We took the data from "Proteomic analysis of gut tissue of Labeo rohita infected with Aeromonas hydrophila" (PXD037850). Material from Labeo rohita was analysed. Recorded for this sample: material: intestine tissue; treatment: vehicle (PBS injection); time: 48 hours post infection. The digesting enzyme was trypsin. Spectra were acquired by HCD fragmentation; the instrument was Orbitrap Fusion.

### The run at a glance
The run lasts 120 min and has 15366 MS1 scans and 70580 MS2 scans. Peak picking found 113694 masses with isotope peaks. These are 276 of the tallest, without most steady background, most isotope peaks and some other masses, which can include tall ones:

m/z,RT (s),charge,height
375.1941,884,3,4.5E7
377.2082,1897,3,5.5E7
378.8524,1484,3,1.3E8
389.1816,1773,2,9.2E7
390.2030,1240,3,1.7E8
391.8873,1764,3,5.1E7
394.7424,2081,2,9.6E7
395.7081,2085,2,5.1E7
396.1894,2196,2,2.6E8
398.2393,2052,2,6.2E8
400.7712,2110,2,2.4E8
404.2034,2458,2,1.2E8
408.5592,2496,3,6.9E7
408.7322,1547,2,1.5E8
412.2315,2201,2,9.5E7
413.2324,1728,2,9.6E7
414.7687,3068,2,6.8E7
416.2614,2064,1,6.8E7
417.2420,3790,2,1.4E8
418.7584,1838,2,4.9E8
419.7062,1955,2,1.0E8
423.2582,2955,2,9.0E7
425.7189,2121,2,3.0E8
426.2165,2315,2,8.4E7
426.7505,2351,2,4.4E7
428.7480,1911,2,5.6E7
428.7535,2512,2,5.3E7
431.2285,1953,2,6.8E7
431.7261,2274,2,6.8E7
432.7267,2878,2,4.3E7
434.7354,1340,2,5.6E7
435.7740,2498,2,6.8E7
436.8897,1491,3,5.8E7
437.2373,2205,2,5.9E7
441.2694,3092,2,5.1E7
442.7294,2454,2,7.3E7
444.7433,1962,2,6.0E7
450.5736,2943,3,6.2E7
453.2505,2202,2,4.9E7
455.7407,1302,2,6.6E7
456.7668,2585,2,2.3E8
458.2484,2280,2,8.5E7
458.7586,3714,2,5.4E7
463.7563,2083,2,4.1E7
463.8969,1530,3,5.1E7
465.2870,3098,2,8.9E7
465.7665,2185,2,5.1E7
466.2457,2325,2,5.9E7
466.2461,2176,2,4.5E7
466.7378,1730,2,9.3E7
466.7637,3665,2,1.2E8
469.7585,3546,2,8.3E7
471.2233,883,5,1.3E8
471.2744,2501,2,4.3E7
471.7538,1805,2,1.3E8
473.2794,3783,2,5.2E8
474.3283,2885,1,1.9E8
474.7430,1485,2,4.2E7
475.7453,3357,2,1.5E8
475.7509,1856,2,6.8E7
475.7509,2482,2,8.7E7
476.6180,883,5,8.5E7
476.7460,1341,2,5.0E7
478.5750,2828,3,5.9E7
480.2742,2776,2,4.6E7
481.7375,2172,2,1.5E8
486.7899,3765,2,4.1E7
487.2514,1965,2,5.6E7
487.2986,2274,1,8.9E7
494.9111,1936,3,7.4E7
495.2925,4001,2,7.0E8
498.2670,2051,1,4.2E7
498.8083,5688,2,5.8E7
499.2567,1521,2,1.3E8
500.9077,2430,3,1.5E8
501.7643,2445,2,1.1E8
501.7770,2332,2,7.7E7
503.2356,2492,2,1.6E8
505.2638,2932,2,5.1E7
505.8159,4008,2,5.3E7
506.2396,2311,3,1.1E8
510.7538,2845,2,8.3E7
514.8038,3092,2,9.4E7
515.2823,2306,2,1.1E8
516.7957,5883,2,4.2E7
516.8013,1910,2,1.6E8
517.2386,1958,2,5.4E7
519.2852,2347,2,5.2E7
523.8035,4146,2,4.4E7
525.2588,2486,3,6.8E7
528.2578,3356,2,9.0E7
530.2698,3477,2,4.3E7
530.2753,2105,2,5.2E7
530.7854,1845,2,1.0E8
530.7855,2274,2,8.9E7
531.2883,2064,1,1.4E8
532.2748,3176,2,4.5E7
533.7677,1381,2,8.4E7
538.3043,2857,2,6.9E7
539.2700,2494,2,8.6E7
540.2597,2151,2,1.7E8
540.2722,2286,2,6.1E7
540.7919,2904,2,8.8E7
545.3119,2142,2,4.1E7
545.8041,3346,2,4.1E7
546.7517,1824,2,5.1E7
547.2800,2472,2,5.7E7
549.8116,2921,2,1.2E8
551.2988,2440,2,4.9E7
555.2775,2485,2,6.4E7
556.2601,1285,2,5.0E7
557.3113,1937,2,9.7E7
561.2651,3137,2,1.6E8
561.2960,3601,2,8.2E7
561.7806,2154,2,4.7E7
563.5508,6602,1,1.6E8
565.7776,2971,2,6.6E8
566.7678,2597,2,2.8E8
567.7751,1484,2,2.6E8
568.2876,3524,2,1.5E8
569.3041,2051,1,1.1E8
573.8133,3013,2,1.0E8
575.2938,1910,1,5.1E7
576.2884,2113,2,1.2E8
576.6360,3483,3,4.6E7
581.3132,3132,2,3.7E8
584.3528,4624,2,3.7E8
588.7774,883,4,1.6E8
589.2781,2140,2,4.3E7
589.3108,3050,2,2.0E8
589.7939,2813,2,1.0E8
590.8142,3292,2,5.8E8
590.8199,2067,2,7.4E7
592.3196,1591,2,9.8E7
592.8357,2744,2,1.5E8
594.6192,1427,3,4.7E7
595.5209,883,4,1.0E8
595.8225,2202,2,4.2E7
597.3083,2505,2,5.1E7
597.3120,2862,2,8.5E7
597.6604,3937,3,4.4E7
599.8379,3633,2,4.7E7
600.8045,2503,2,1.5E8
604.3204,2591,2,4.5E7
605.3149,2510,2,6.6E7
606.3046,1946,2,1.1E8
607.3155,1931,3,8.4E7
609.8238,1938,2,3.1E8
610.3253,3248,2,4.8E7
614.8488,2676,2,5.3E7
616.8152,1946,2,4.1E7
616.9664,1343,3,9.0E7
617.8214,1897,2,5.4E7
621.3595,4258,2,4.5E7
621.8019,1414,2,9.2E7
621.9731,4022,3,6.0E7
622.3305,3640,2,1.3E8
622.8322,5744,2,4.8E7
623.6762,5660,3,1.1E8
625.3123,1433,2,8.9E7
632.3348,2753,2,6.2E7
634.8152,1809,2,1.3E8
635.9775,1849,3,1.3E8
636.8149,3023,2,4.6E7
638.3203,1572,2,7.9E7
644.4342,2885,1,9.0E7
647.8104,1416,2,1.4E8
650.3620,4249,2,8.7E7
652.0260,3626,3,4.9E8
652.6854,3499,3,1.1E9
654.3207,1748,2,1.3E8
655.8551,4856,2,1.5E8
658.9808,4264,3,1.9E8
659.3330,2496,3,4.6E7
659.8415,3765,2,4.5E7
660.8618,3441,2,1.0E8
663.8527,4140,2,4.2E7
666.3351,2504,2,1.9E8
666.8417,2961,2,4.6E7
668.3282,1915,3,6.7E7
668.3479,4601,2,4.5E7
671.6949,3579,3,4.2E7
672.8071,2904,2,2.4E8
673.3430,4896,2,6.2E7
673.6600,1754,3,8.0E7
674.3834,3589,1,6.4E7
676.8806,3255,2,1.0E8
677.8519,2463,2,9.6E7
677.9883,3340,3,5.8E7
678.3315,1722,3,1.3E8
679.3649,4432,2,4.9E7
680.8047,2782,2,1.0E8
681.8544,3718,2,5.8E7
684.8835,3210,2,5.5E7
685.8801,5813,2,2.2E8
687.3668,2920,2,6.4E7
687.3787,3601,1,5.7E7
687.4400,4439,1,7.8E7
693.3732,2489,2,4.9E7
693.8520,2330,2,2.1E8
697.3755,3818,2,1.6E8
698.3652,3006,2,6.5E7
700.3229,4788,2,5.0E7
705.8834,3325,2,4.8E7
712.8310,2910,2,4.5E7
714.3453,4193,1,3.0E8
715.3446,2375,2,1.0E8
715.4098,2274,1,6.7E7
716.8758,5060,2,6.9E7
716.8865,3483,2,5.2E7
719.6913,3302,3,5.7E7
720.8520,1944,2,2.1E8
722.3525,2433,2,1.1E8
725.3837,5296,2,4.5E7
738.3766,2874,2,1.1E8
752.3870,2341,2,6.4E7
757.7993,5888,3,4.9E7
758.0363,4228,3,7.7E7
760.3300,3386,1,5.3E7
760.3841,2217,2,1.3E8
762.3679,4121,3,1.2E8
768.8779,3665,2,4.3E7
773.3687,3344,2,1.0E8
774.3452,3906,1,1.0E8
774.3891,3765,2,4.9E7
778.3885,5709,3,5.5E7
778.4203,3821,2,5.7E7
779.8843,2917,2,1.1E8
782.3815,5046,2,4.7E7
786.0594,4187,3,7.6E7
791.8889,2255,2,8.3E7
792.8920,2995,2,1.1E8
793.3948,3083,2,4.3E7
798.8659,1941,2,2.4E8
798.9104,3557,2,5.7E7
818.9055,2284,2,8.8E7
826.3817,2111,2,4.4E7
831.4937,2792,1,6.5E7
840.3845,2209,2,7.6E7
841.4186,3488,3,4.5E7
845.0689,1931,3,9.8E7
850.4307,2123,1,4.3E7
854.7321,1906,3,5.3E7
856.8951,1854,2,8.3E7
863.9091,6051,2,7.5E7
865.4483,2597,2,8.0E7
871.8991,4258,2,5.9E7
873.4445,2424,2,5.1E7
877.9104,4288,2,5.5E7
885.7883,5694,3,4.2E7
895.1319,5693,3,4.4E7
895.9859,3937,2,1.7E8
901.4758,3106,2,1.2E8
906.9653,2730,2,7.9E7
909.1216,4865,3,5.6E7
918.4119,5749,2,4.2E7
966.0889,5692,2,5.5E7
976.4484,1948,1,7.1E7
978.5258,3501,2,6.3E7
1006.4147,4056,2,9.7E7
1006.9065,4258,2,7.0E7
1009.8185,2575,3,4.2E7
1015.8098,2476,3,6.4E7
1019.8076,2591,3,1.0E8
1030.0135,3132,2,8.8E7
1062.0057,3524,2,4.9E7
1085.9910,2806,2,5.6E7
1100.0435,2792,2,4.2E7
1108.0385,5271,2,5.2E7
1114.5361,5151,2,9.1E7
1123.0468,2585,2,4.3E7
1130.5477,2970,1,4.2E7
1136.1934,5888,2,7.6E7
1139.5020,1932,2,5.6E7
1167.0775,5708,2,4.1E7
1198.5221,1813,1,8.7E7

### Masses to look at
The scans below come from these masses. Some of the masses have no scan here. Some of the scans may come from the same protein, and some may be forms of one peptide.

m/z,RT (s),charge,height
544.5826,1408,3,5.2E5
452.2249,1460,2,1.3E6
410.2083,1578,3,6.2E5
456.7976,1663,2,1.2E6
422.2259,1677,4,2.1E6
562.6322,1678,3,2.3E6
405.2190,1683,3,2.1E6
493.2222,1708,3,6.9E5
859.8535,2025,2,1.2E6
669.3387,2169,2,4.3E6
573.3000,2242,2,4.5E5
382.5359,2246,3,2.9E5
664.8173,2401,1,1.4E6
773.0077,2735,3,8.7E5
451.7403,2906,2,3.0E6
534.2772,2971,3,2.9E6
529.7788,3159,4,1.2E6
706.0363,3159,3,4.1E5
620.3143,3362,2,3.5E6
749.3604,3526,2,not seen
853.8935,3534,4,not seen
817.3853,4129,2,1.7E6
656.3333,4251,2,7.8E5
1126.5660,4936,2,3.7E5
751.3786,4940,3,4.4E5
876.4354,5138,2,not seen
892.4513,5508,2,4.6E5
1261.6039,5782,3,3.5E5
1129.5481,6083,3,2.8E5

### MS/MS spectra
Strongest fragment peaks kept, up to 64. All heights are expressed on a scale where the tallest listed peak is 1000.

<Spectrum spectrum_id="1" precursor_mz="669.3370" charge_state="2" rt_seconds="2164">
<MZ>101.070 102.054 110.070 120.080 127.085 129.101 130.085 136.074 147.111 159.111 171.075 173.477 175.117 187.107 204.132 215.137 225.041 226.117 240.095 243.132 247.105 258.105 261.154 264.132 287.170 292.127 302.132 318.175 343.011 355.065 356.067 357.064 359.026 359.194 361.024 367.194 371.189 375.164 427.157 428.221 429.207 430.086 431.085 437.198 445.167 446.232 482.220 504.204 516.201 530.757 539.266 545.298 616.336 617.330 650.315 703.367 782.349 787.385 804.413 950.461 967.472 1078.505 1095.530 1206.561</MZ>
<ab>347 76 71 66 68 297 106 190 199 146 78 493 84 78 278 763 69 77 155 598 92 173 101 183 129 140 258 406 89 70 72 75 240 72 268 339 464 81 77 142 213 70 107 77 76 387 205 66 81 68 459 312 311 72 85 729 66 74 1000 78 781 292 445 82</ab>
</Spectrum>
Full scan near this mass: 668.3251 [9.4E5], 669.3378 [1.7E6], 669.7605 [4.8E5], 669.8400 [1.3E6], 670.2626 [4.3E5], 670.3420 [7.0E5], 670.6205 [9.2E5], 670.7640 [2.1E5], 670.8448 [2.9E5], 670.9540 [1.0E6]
Putative peptide: LEQYTSAVQGNK
Assignment confidence: 99%
Protein: Caldesmon (H4Q32_021866, A0ABQ8MRS7)
Peak labels: y8 (804.413), y9 (967.472), a2 (215.137), y7 (703.367), b2 (243.132), b3 (371.189), y10-H2O++ (539.266), y10 (1095.530), y3 (318.175), y4 (446.232), immonium Q (101.070), y5 (545.298), y6 (616.336), y1-H2O (129.101), y10-NH3 (1078.505), y4-NH3 (429.207), y1 (147.111), immonium Y (136.074), int QY-CO (264.132), int EQ (258.105), int EQ-H2O (240.095), y4-H2O (428.221), int QY (292.127), y1-NH3 (130.085), y2 (261.154), y11-H2O (1206.561), immonium E (102.054), y8-NH3 (787.385)

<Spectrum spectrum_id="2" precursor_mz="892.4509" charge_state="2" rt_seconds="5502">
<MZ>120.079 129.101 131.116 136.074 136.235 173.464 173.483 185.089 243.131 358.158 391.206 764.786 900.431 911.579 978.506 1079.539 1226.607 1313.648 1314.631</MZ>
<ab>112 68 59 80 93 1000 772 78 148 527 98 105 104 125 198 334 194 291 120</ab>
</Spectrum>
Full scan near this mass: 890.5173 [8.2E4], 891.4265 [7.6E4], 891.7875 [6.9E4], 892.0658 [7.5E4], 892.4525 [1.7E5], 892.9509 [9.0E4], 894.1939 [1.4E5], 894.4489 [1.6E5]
Putative peptide: IEDLSFTSPFC[+57.0215]LQVK
Assignment confidence: 90%
Protein: Protein arginine N-methyltransferase 1 (H4Q32_010087, A0ABQ8MTU4)
Peak labels: b3 (358.158), y9 (1079.539), y11 (1313.648), y8 (978.506), y10 (1226.607), b2 (243.131), immonium F (120.079), int SP (185.089), y1-H2O (129.101)

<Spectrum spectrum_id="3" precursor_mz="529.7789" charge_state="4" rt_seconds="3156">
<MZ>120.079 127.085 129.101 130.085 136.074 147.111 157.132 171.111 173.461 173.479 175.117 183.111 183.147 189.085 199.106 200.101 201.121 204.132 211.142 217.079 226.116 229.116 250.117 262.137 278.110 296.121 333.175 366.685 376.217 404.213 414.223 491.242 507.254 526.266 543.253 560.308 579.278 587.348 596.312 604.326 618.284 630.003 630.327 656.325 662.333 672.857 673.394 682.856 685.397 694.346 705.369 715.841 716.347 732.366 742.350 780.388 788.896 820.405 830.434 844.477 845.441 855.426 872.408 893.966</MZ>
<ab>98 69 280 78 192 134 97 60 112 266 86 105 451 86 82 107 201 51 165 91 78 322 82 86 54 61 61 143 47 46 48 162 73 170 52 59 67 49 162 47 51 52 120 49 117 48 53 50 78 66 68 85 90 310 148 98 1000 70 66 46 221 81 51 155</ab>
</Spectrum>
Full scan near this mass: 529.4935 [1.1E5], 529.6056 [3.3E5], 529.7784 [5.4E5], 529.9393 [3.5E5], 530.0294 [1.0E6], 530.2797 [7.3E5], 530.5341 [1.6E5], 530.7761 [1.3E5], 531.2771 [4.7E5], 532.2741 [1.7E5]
Putative peptide: LDTPLPDRPYKDTLSAADK
Assignment confidence: 99%
Protein: Cytochrome c oxidase subunit 4 (ROHU_022949, A0A498MUN5)
Peak labels: y14++ (788.896), int PL-CO (183.147), b2 (229.116), y1-H2O (129.101), y15++ (845.441), a2 (201.121), immonium Y (136.074), y14+++ (526.266), int PL (211.142), y5 (491.242), y16+++ (596.312), y16++ (893.966), y1 (147.111), y14-NH3++ (780.388), int DT (217.079), y2 (262.137), int DT-CO (189.085), int TP (199.106), y1-NH3 (130.085), y8 (820.405), y7 (705.369), y3 (333.175), int TP-CO (171.111), y17+++ (630.003), y12++ (682.856), y6 (604.326), y4 (404.213)
Probable second peptide in the scan: AQIEHYIPQMTAGK (3+), giving b2 (200.101), y2 (204.132), y4 (376.217), y5 (507.254), y7 (732.366), b6 (742.350), b7 (855.426)

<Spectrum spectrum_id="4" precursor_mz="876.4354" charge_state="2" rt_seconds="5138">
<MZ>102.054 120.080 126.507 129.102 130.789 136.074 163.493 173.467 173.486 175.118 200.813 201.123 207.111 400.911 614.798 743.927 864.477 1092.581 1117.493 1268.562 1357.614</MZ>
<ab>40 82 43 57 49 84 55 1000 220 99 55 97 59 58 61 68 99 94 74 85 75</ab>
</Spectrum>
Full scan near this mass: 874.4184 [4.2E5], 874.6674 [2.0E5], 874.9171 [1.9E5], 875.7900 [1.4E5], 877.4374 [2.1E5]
Putative peptide: no reliable match

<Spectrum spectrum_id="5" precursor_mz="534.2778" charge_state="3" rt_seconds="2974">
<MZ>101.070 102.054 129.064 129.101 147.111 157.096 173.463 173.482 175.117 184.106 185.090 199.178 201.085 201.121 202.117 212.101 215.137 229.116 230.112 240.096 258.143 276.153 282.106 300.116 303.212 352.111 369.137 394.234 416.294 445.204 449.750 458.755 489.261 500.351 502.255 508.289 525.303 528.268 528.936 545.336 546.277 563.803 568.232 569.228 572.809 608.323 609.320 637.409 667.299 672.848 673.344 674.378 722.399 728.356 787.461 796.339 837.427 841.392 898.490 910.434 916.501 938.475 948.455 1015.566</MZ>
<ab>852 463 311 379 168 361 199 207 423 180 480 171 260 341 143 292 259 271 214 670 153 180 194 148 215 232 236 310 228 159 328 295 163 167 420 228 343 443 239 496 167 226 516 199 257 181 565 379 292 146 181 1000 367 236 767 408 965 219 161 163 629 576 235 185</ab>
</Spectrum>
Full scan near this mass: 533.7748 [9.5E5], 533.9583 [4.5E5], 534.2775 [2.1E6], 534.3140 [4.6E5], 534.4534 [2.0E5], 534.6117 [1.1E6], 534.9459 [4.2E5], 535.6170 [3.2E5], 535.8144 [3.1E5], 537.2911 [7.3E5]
Putative peptide: QQEAEVELEELKR
Assignment confidence: 99%
Protein: Caldesmon (H4Q32_021866, A0ABQ8MRS7)
Peak labels: y5 (674.378), a1 (101.070), y6 (787.461), b2-NH3 (240.096), y7 (916.501), b5-H2O (568.232), y4 (545.336), immonium E (102.054), p-H2O+++ (528.268), y1 (175.117), b7-H2O (796.339), int EV-CO (201.121), y7-H2O++ (449.750), y6++ (394.234), y7++ (458.755), b6-H2O (667.299), int EV (229.116), int EA (201.085), y9++ (572.809), b3-NH3 (369.137), y8++ (508.289), y3 (416.294), y9-H2O++ (563.803), y2 (303.212), y8 (1015.566), y11++ iso1 (673.344), y10++ (608.323), y7-H2O (898.490), y11++ (672.848)

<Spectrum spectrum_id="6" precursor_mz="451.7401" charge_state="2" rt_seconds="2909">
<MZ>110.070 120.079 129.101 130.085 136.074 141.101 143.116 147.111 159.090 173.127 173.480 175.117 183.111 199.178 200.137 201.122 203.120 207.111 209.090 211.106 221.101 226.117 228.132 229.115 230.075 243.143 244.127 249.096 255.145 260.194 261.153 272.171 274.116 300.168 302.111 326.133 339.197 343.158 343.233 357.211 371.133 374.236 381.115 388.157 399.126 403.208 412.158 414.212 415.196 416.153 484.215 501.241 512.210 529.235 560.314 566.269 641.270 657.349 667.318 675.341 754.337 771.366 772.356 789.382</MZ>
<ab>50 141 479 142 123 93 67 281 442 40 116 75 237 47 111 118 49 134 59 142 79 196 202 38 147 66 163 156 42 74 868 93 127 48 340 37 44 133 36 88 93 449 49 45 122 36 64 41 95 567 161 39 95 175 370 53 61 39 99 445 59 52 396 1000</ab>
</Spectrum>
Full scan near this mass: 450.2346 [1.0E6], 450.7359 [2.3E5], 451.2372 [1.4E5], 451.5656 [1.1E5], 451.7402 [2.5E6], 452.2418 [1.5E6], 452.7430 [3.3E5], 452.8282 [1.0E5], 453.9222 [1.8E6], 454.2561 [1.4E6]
Putative peptide: INDWLNK
Assignment confidence: 99%
Protein: Caldesmon (H4Q32_021866, A0ABQ8MRS7)
Peak labels: y6 (789.382), y2 (261.153), int NDW (416.153), y1-H2O (129.101), y3 (374.236), y5 (675.341), immonium W (159.090), y6-NH3 (772.356), y4 (560.314), int DW (302.111), y1 (147.111), b2 (228.132), b4 (529.235), y2-NH3 (244.127), int ND (230.075), b2-NH3 (211.106), y1-NH3 (130.085), b3 (343.158), int DW-CO (274.116), a2 (200.137), int DWL (415.196), b4-NH3 (512.210), int WL-CO (272.171), y3-NH3 (357.211), y2-H2O (243.143), y6-H2O (771.366), int WL (300.168), int WLN (414.212), a4 (501.241), b3-NH3 (326.133)

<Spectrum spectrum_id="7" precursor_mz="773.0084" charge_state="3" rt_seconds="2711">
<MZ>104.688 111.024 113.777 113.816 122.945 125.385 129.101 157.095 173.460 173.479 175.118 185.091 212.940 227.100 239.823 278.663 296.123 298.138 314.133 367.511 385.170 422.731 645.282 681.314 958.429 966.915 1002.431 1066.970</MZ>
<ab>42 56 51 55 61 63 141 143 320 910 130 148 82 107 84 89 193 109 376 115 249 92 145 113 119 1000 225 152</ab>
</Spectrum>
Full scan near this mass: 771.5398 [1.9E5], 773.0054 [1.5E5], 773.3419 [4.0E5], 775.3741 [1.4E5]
Putative peptide: SPEAPETDEADSEDARLEAER
Assignment confidence: 90%
Protein: Caldesmon (H4Q32_021866, A0ABQ8MRS7)
Peak labels: y17++ (966.915), b3 (314.133), b4 (385.170), y18++ (1002.431), b3-H2O (296.123), y19++ (1066.970), b2 (185.091), a2 (157.095), y1 (175.118), y12++ (681.314), int PEA (298.138), int PE (227.100), y7++ (422.731)

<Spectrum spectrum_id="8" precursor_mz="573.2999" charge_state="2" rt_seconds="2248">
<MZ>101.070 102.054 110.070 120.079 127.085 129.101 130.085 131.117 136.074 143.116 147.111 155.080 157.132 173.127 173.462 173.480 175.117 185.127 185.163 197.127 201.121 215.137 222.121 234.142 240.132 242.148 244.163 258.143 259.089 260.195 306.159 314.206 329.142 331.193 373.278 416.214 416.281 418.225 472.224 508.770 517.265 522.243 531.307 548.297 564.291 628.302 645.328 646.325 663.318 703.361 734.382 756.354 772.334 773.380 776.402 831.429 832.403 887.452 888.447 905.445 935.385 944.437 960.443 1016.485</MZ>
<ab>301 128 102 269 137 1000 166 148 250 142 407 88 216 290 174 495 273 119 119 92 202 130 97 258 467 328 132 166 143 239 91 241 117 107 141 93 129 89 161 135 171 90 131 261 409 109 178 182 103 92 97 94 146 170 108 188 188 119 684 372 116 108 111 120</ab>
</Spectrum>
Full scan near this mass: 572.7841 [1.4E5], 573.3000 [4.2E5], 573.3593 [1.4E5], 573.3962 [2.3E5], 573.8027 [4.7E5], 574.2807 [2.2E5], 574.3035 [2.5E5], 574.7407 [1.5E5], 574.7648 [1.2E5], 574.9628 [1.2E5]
Putative peptide: EKGPWNSLSK
Assignment confidence: 99%
Protein: Cytochrome c oxidase subunit 4 (ROHU_022949, A0A498MUN5)
Peak labels: y1-H2O (129.101), y8 (888.447), b2-H2O (240.132), p-H2O++ (564.291), y1 (147.111), y5 (548.297), y2 (234.142), y7 (831.429), b2 (258.143), y1-NH3 (130.085), y9++ (508.770), a1 (102.054), y6 (734.382), y7++ (416.214)

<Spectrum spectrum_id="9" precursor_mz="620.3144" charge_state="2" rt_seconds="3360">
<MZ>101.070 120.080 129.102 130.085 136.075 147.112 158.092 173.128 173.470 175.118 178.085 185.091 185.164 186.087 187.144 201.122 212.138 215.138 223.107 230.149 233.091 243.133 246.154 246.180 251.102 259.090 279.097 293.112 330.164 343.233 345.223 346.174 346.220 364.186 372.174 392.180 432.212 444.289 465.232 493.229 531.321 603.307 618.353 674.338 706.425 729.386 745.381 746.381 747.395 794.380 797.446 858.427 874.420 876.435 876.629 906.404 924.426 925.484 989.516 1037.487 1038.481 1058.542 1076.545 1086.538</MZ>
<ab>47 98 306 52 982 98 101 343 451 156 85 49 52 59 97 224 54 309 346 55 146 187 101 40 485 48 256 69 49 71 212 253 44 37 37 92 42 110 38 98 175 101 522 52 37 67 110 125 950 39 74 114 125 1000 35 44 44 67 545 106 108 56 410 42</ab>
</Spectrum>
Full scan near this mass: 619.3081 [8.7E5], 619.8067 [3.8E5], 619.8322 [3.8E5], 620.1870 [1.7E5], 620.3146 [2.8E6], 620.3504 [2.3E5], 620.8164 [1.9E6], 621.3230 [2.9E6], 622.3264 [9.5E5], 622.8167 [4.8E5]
Putative peptide: YSLEESSVGLR
Assignment confidence: 99%
Protein: Caldesmon (H4Q32_021866, A0ABQ8MRS7)
Peak labels: y8 (876.435), immonium Y (136.075), y7 (747.395), y9 (989.516), y6 (618.353), b2 (251.102), y10 (1076.545), a2 (223.107), int LE-CO (215.138), b3-H2O (346.174), y3 (345.223), int LE (243.133), y5 (531.321), y1 (175.118), b2-H2O (233.091), y8-H2O (858.427), y4 (444.289), y1-NH3 (158.092), b4 (493.229), y7-H2O (729.386), y10-H2O (1058.542), int SLE (330.164), int EE (259.090), a4 (465.232), b3 (364.186), int LEE (372.174)
Probable second peptide in the scan: SLYEAELADAR (2+), giving b2 (201.122), y2 (246.154), y6 (674.338), y7 (745.381), y8 (874.420), y9 (1037.487)

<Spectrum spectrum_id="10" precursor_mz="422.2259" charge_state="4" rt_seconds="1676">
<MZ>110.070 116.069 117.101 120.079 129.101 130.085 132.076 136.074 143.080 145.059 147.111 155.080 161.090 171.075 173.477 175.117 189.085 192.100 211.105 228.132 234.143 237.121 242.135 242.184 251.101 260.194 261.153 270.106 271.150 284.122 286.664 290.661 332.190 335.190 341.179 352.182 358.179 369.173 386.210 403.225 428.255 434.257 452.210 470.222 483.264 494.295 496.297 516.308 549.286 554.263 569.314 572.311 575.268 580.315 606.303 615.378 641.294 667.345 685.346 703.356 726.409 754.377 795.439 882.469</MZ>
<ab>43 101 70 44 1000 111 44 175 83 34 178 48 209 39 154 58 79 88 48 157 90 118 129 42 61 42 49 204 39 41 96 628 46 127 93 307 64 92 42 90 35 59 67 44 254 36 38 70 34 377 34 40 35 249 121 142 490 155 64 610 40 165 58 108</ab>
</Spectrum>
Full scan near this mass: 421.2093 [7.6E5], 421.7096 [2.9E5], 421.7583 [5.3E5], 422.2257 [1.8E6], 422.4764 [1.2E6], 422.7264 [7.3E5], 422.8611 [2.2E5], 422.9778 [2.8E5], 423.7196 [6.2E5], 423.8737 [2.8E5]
Putative peptide: TSGGRPADLKPGDVTSK
Assignment confidence: 99%
Protein: Caldesmon (H4Q32_021866, A0ABQ8MRS7)
Peak labels: y1-H2O (129.101), y7 (703.356), y7++ (352.182), a2 (161.090), int PGD (270.106), y1 (147.111), b14-H2O++ (667.345), y3 (335.190), y6 (606.303), y1-NH3 (130.085), int PGDV (369.173), y2 (234.143), b2 (189.085), int SGGR (358.179), y7-H2O (685.346), y4 (434.257), int PGDVT (470.222), int PAD (284.122), int GGR (271.150), b2-H2O (171.075), y5 (549.286)

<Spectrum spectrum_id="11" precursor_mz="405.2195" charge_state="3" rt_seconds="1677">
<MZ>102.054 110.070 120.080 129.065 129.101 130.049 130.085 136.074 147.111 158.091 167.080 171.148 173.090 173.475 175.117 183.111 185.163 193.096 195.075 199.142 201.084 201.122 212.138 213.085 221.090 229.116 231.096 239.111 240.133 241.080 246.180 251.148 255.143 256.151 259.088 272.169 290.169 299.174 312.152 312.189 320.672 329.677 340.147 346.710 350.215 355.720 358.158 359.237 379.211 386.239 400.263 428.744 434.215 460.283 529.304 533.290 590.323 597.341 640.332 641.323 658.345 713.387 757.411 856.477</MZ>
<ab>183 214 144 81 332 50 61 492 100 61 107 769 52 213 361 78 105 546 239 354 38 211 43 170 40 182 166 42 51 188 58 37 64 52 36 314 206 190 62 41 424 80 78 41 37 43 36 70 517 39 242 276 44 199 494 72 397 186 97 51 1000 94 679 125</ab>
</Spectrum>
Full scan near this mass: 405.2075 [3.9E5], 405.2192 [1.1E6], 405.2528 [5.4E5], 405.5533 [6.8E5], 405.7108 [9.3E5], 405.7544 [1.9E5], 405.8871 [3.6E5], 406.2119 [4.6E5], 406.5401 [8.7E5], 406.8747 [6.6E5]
Putative peptide: EEVVVEEKPR
Assignment confidence: 99%
Protein: Caldesmon (H4Q32_021866, A0ABQ8MRS7)
Peak labels: y5 (658.345), int VV-CO (171.148), y6 (757.411), y6++ (379.211), y4 (529.304), y5-H2O++ (320.672), y1 (175.117), int VV (199.142), y2 (272.169), y7++ (428.744), y3 (400.263), int EV-CO (201.122), b2-H2O (241.080), a1 (102.054), int EV (229.116), a2 (231.096), y7 (856.477), y5-H2O (640.332), y5++ (329.677), b3-H2O (340.147), y2-NH3 (255.143), y1-NH3 (158.091), y4-H2O++ (256.151), y5-NH3 (641.323), b2 (259.088), b3 (358.158)

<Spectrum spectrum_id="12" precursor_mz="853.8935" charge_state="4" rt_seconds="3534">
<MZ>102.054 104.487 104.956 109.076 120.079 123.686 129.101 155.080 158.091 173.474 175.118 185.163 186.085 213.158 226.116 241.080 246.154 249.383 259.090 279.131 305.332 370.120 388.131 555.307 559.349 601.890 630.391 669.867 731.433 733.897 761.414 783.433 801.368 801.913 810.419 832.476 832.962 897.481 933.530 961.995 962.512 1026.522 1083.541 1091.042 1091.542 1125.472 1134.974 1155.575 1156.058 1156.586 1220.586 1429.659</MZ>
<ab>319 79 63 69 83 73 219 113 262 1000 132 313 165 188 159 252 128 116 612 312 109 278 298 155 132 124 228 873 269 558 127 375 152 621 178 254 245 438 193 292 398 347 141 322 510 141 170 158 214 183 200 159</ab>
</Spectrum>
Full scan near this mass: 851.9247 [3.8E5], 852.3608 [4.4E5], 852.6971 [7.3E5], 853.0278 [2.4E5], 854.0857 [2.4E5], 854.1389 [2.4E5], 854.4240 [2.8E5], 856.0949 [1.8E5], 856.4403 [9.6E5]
Putative peptide: QAEEEEEEEEEEEEVVPREEVVVEEKPR
Assignment confidence: 90%
Protein: Caldesmon (H4Q32_021866, A0ABQ8MRS7)
Peak labels: y12++ (733.897), y18++ iso1 (1091.542), y15++ (897.481), y13++ (783.433), y17++ (1026.522), y18++ (1091.042), immonium E (102.054), int EEE (388.131), y16++ (961.995), int EEE-H2O (370.120), y1-NH3 (158.091), y14++ (832.962), y19++ (1155.575), y1 (175.118)

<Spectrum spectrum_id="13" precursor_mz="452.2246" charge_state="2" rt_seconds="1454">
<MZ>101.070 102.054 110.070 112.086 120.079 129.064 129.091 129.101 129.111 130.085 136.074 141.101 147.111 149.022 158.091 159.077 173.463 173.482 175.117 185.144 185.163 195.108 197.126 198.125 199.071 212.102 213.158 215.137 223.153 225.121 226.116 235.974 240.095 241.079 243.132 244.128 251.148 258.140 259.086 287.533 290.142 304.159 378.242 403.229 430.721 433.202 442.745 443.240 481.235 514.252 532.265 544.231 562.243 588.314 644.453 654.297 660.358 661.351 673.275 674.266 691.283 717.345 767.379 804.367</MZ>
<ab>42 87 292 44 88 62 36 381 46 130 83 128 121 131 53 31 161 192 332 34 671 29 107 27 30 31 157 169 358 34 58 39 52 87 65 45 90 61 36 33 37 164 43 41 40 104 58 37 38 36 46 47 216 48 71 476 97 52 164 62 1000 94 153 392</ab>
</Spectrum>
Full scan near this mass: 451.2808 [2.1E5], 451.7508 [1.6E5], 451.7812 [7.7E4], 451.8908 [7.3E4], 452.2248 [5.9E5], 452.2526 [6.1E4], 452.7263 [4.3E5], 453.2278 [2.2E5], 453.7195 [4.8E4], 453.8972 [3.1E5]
Putative peptide: VLEEEER
Assignment confidence: 99%
Protein: Caldesmon (H4Q32_021866, A0ABQ8MRS7)
Peak labels: y5 (691.283), a2 (185.163), y6 (804.367), y1 (175.117), y4 (562.243), int LE-CO (215.137), y2 (304.159), y5-H2O (673.275), b2 (213.158), y3 (433.202), immonium E (102.054), int LE (243.132), y1-NH3 (158.091), y4-H2O (544.231), immonium R (129.111), immonium R-NH3 (112.086), int LE-H2O (225.121)

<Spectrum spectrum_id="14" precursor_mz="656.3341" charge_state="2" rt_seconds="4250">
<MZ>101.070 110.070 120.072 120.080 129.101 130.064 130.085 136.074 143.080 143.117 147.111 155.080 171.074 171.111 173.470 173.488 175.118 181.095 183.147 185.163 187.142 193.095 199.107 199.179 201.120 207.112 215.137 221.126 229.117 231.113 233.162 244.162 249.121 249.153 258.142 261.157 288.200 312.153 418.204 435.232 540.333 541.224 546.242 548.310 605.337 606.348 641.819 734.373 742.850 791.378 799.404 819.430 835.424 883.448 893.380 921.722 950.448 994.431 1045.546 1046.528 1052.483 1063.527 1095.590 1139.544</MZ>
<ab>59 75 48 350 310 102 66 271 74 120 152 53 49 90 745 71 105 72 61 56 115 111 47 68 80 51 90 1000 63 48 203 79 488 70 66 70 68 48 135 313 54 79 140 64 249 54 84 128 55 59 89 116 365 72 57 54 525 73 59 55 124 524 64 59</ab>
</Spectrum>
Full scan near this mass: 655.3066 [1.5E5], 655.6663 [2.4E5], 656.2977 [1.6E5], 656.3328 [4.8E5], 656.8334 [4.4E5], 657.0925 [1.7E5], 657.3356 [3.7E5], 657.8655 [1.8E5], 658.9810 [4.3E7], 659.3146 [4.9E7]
Putative peptide: TFLDTEGIPYR
Assignment confidence: 99%
Protein: Histamine N-methyltransferase (ROHU_019591, A0A498NB67)
Peak labels: a2 (221.126), y8 (950.448), y9 (1063.527), b2 (249.121), y7 (835.424), immonium F (120.080), y3 (435.232), immonium Y (136.074), y5 (605.337), int FL-CO (233.162), y3-NH3 (418.204), y6 (734.373), int GI-CO (143.117), y1 (175.118), int GI (171.111), int LD-CO (201.120), int FL (261.157), y4 (548.310), int LD (229.117), b2-H2O (231.113)

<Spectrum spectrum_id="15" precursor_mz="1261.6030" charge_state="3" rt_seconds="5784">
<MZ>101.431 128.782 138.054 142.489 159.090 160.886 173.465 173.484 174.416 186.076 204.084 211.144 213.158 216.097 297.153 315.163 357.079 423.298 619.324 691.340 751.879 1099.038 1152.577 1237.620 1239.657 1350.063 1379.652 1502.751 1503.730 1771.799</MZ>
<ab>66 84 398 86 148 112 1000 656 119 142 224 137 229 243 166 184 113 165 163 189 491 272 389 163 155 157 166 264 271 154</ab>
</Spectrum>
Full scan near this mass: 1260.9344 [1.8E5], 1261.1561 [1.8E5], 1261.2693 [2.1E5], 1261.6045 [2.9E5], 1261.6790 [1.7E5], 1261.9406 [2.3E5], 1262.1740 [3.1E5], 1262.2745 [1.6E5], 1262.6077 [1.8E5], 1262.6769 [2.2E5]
Putative peptide: NTVFTNVGETSDGGVWWEGLEPPAPGINLTDWHGK at M+2
Assignment confidence: 50%
Could also be: NTVFTN[+0.9840]VGETSDGGVWWEGLEPPAPGINLTDWHGK at M+1 [10%]
The 1 Da shift has two readings: isotope or deamidation.
Protein: phosphoenolpyruvate carboxykinase (GTP) (ROHU_020910, A0A498N0Y6), if the peptide is right
Peak labels (top candidate): y14++ (751.879), y14 (1502.751), b2 (216.097), b3 (315.163), b3-H2O (297.153), y11++ (619.324), y11 (1237.620), immonium W (159.090)

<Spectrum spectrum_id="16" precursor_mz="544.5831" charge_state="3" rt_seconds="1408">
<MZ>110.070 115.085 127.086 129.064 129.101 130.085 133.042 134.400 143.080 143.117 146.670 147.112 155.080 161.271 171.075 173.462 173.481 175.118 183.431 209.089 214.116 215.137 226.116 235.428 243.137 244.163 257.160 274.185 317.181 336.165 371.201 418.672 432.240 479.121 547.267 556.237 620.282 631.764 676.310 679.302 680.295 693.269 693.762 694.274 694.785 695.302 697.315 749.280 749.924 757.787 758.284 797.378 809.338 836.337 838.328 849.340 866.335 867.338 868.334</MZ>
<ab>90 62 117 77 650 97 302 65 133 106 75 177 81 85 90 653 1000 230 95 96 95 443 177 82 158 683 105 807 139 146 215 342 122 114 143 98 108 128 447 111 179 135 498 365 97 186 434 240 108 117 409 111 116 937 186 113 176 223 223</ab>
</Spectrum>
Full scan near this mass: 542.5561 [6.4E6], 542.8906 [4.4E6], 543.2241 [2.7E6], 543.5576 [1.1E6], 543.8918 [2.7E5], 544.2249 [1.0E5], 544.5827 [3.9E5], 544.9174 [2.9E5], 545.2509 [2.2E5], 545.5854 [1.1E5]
Putative peptide: NKQPN[+0.9840]GGVC[+57.0215]EDSTPK
Assignment confidence: 90%
Protein: Caldesmon (H4Q32_021866, A0ABQ8MRS7)
Peak labels: y7 (836.337), y2 (244.163), y1-H2O (129.101), y6 (676.310), b7 (697.315), y7++ (418.672), immonium C(cam) (133.042), b3 (371.201), y13++ (695.302), b7-NH3 (680.295), b2-NH3 (226.116), y1 (147.112), y5 (547.267), y4 (432.240), b7-H2O (679.302), b13++ (694.785), y1-NH3 (130.085), int GGV (214.116)

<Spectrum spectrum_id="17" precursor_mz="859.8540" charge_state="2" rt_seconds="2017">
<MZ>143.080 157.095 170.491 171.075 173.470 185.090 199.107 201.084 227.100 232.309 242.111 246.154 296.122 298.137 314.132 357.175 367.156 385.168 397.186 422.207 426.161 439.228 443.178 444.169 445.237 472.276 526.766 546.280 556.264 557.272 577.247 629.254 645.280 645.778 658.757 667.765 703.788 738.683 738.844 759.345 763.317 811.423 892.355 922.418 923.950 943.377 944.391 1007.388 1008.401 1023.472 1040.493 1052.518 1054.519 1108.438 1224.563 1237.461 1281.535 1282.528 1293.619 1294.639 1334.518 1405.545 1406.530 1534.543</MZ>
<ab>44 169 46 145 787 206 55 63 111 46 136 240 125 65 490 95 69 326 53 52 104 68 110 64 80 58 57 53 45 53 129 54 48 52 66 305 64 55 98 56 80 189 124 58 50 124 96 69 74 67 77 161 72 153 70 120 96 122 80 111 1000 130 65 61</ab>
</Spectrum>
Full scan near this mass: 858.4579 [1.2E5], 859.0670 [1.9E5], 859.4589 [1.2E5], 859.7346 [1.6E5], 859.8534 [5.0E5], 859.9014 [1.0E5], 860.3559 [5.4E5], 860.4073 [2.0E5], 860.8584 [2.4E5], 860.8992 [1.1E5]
Compared with scan 7, the neutral mass is about 598.31 Da lighter. Shared peaks include scan 7's b2, b3 and b4. Shifted by that mass, divided by the ion's charge: scan 7's y17++ to 667.765 (y12++ here).
Putative peptide: SPEAPETDEADSEDAR
Assignment confidence: 99%
Protein: Caldesmon (H4Q32_021866, A0ABQ8MRS7)
Peak labels: y12 (1334.518), b3 (314.132), b4 (385.168), y12++ (667.765), y2 (246.154), b2 (185.090), a2 (157.095), y10 (1108.438), y13 (1405.545), y5 (577.247), b3-H2O (296.122), y8 (892.355), y11 (1237.461), int PE (227.100), a4 (357.175), y7 (763.317), y9 (1007.388), b4-H2O (367.156), y12-H2O++ (658.757), int PEA (298.137), int EA (201.084), int PE-CO (199.107)

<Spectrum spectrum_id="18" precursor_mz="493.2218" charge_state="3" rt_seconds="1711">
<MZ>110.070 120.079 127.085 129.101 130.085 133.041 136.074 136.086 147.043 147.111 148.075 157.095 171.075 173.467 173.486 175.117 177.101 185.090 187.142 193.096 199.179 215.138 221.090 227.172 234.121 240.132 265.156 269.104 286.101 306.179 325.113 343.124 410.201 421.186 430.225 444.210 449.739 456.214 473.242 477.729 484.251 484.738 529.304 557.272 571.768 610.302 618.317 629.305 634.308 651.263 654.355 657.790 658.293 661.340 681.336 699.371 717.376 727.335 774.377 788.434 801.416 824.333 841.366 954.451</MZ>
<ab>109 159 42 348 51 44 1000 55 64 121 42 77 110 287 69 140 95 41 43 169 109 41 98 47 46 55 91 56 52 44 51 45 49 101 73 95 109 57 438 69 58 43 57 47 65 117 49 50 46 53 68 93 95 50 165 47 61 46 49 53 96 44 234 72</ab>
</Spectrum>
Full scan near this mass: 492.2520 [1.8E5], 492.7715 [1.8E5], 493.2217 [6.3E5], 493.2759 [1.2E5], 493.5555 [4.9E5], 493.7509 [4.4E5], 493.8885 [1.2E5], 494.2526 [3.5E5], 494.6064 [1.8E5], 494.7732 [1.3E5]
Putative peptide: YGDSTLC[+57.0215]AHPNSR
Assignment confidence: 99%
Protein: phosphoenolpyruvate carboxykinase (GTP) (ROHU_020910, A0A498N0Y6)
Peak labels: immonium Y (136.074), y4 (473.242), y7 (841.366), a2 (193.096), y6 (681.336), y1 (175.117), y5 (610.302), immonium H (110.070), y7++ (421.186), b2 (221.090), y12++ iso1 (658.293), y12++ (657.790), y8 (954.451), y8++ (477.729), y10++ (571.768), y4-NH3 (456.214), immonium C(cam) (133.041), y7-NH3 (824.333), int TL-CO (187.142), int TL (215.138)

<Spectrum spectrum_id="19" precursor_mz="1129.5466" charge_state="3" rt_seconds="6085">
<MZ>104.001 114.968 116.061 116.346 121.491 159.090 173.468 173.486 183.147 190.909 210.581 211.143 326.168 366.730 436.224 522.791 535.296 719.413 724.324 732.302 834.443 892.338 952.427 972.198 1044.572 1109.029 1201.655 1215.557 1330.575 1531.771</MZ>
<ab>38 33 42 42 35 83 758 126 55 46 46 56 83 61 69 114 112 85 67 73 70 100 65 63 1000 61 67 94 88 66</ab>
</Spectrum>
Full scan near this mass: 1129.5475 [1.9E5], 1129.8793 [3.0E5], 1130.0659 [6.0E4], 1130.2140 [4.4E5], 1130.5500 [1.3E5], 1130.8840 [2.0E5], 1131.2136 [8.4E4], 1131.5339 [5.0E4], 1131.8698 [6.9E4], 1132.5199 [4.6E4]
Putative peptide: FC[+57.0215]APAGQC[+57.0215]PIIDPLWESDEGVPIDAIVFGGR
Assignment confidence: 90%
Protein: phosphoenolpyruvate carboxykinase (GTP) (ROHU_020910, A0A498N0Y6)
Peak labels: y10 (1044.572), y10++ (522.791), y5 (535.296), b8 (892.338), b11 (1215.557), b12 (1330.575), y7 (719.413), int IDP (326.168), immonium W (159.090), b7 (732.302), y8 (834.443), y4 (436.224), y15 (1531.771), int PI (211.143), int PI-CO (183.147)

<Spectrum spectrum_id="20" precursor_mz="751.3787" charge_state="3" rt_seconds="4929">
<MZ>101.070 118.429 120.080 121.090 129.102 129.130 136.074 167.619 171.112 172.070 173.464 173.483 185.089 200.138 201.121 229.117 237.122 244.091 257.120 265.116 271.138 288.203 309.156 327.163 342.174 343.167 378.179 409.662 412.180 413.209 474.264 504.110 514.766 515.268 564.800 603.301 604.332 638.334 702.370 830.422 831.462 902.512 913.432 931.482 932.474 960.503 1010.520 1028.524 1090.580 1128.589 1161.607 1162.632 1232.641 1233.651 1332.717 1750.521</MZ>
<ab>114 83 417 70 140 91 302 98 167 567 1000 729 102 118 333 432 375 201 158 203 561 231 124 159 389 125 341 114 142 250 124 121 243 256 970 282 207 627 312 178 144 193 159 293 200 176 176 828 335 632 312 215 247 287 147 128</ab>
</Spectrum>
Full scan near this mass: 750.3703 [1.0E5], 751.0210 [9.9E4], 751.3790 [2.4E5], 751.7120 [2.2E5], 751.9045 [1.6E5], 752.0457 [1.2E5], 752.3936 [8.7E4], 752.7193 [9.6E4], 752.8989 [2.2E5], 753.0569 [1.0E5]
Putative peptide: TYFTQQVGADLPTQVEGELR
Assignment confidence: 90%
Protein: phosphoenolpyruvate carboxykinase (GTP) (ROHU_020910, A0A498N0Y6)
Peak labels: y9 (1028.524), y4-NH3++ (229.117), immonium F (120.080), a2 (237.122), y6 (702.370), immonium Y (136.074), y8 (931.482), y5 (603.301), y9++ iso1 (515.268), int QQVG (413.209), y9++ (514.766), y2 (288.203), b2 (265.116), int GAD (244.091), y7 (830.422), y9-H2O (1010.520), int PTQ (327.163), b3 (412.180), y4 (474.264), immonium Q (101.070)

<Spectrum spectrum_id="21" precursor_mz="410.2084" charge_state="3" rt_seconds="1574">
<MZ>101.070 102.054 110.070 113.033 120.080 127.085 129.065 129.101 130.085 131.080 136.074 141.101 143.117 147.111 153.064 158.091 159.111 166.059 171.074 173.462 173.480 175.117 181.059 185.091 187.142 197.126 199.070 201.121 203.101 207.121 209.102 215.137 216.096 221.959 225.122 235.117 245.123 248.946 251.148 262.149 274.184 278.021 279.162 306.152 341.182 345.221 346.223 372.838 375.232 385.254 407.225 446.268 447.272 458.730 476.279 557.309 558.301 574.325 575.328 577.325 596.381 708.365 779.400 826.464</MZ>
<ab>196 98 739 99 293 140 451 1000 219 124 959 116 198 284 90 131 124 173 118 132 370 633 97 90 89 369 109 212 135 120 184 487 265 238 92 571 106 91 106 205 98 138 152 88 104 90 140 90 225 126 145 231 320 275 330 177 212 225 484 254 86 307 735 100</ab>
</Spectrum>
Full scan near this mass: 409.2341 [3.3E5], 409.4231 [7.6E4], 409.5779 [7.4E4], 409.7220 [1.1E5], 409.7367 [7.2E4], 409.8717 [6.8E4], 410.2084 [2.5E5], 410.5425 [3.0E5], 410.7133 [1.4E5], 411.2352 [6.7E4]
Putative peptide: TNPHAMTTISR
Assignment confidence: 99%
Protein: phosphoenolpyruvate carboxykinase (GTP) (ROHU_020910, A0A498N0Y6)
Peak labels: immonium H (110.070), y7 (779.400), y1 (175.117), y4 (476.279), y6 (708.365), y8++ (458.730), b2 (216.096), y5 (577.325), y3 (375.232), y2 (262.149), y1-NH3 (158.091), b2-NH3 (199.070), y2-NH3 (245.123), int PHA (306.152)

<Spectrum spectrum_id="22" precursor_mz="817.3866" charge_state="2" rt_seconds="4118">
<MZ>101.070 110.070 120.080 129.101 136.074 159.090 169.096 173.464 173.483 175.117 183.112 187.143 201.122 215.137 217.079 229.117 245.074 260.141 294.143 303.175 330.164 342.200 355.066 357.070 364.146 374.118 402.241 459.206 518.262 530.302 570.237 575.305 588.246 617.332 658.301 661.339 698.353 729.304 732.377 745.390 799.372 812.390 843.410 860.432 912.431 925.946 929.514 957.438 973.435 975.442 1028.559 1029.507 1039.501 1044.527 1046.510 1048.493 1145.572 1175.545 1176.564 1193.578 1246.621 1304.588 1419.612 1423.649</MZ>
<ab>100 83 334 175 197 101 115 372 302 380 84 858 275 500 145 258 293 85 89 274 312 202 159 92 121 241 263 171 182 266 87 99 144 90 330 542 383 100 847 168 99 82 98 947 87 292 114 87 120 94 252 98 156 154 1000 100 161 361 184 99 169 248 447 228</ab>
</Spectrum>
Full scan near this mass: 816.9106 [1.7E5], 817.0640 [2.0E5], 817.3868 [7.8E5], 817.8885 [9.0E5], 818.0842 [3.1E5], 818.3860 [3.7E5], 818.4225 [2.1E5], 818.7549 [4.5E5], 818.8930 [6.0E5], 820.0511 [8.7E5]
Putative peptide: TLDEEWQAMQVQR
Assignment confidence: 99%
Protein: Cytochrome c oxidase subunit 4 (ROHU_022949, A0A498MUN5)
Peak labels: y8 (1046.510), y7 (860.432), a2 (187.143), y6 (732.377), y5 (661.339), b2 (215.137), y11 (1419.612), y1 (175.117), y9 (1175.545), b3 (330.164), int DE (245.074), int LD-CO (201.122), y2 (303.175), y4 (530.302), y3 (402.241), int LD (229.117), y10 (1304.588), int DEE (374.118), b4 (459.206), int DE-CO (217.079), b5 (588.246), immonium W (159.090), immonium Q (101.070), y7-NH3 (843.410), b5-H2O (570.237)

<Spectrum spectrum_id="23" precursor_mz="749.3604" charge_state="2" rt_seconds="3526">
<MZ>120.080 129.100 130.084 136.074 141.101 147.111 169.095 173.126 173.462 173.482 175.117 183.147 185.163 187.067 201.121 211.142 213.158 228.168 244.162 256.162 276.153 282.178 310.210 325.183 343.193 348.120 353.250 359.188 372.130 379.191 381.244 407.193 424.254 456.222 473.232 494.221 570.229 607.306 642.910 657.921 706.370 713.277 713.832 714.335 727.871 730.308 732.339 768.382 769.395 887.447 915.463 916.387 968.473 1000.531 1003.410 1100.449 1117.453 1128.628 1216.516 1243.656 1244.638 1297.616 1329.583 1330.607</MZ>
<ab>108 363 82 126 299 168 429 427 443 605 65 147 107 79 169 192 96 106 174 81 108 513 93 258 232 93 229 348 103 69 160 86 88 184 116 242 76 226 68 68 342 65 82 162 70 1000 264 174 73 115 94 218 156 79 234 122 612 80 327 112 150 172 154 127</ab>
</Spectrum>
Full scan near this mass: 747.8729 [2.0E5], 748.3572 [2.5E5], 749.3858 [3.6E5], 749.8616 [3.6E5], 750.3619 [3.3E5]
Putative peptide: APLVNSWPC[+57.0215]NPDK
Assignment confidence: 99%
Protein: phosphoenolpyruvate carboxykinase (GTP) (ROHU_020910, A0A498N0Y6)
Peak labels: y6 (730.308), y9 (1117.453), b3 (282.178), b2 (169.095), y1-H2O (129.100), y3 (359.188), y10 (1216.516), a2 (141.101), y8 (1003.410), a4 (353.250), y7 (916.387), y1 (147.111), b4 (381.244), y4 (473.232), int PC[+57.0215]N (372.130), int PLV (310.210), y1-NH3 (130.084), y12++ (713.832), y6-NH3 (713.277)

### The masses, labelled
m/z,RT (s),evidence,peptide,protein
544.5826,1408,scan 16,NKQPN[+0.9840]GGVC[+57.0215]EDSTPK,Caldesmon (A0ABQ8MRS7)
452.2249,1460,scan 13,VLEEEER,Caldesmon (A0ABQ8MRS7)
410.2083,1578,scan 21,TNPHAMTTISR,phosphoenolpyruvate carboxykinase (GTP) (A0A498N0Y6)
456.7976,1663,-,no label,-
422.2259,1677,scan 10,TSGGRPADLKPGDVTSK,Caldesmon (A0ABQ8MRS7)
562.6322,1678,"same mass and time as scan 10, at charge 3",TSGGRPADLKPGDVTSK,Caldesmon (A0ABQ8MRS7)
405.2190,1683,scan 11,EEVVVEEKPR,Caldesmon (A0ABQ8MRS7)
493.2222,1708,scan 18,YGDSTLC[+57.0215]AHPNSR,phosphoenolpyruvate carboxykinase (GTP) (A0A498N0Y6)
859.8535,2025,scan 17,SPEAPETDEADSEDAR,Caldesmon (A0ABQ8MRS7)
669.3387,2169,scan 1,LEQYTSAVQGNK,Caldesmon (A0ABQ8MRS7)
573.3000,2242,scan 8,EKGPWNSLSK,Cytochrome c oxidase subunit 4 (A0A498MUN5)
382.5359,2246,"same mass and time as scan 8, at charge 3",EKGPWNSLSK,Cytochrome c oxidase subunit 4 (A0A498MUN5)
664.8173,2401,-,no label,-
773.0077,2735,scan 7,SPEAPETDEADSEDARLEAER,Caldesmon (A0ABQ8MRS7)
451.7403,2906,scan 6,INDWLNK,Caldesmon (A0ABQ8MRS7)
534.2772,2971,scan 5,QQEAEVELEELKR,Caldesmon (A0ABQ8MRS7)
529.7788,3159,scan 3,LDTPLPDRPYKDTLSAADK,Cytochrome c oxidase subunit 4 (A0A498MUN5)
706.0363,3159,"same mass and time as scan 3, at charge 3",LDTPLPDRPYKDTLSAADK,Cytochrome c oxidase subunit 4 (A0A498MUN5)
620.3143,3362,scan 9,YSLEESSVGLR,Caldesmon (A0ABQ8MRS7)
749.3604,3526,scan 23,APLVNSWPC[+57.0215]NPDK,phosphoenolpyruvate carboxykinase (GTP) (A0A498N0Y6)
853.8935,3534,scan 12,QAEEEEEEEEEEEEVVPREEVVVEEKPR,Caldesmon (A0ABQ8MRS7)
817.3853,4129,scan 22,TLDEEWQAMQVQR,Cytochrome c oxidase subunit 4 (A0A498MUN5)
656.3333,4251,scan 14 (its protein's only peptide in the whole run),TFLDTEGIPYR,Histamine N-methyltransferase (A0A498NB67) (rests on one peptide)
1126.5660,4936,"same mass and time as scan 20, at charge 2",TYFTQQVGADLPTQVEGELR,phosphoenolpyruvate carboxykinase (GTP) (A0A498N0Y6)
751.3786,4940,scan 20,TYFTQQVGADLPTQVEGELR,phosphoenolpyruvate carboxykinase (GTP) (A0A498N0Y6)
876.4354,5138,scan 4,no label,-
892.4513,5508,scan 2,IEDLSFTSPFC[+57.0215]LQVK,Protein arginine N-methyltransferase 1 (A0ABQ8MTU4)
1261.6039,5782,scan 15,NTVFTNVGETSDGGVWWEGLEPPAPGINLTDWHGK at M+2 (only a guess),"phosphoenolpyruvate carboxykinase (GTP) (A0A498N0Y6), if the peptide is right"
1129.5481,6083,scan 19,FC[+57.0215]APAGQC[+57.0215]PIIDPLWESDEGVPIDAIVFGGR,phosphoenolpyruvate carboxykinase (GTP) (A0A498N0Y6)

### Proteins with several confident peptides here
- Scans 1, 5, 6, 7, 9, 10, 11, 12, 13, 16 and 17: 11 peptides of Caldesmon (H4Q32_021866, A0ABQ8MRS7). These scans cover residues 128-138, 161-188, 295-309, 324-344, 368-380, 388-394, 487-498, 554-560 and 567-583 of its 938 residues.
- Scans 3, 8 and 22: 3 peptides of Cytochrome c oxidase subunit 4 (ROHU_022949, A0A498MUN5). These scans cover residues 51-69, 75-84 and 141-153 of its 177 residues.
- Scans 18, 19, 20, 21 and 23: 5 peptides of phosphoenolpyruvate carboxykinase (GTP) (ROHU_020910, A0A498N0Y6). These scans cover residues 142-154, 281-291, 330-373 and 537-556 of its 564 residues. Scan 15 may belong here too.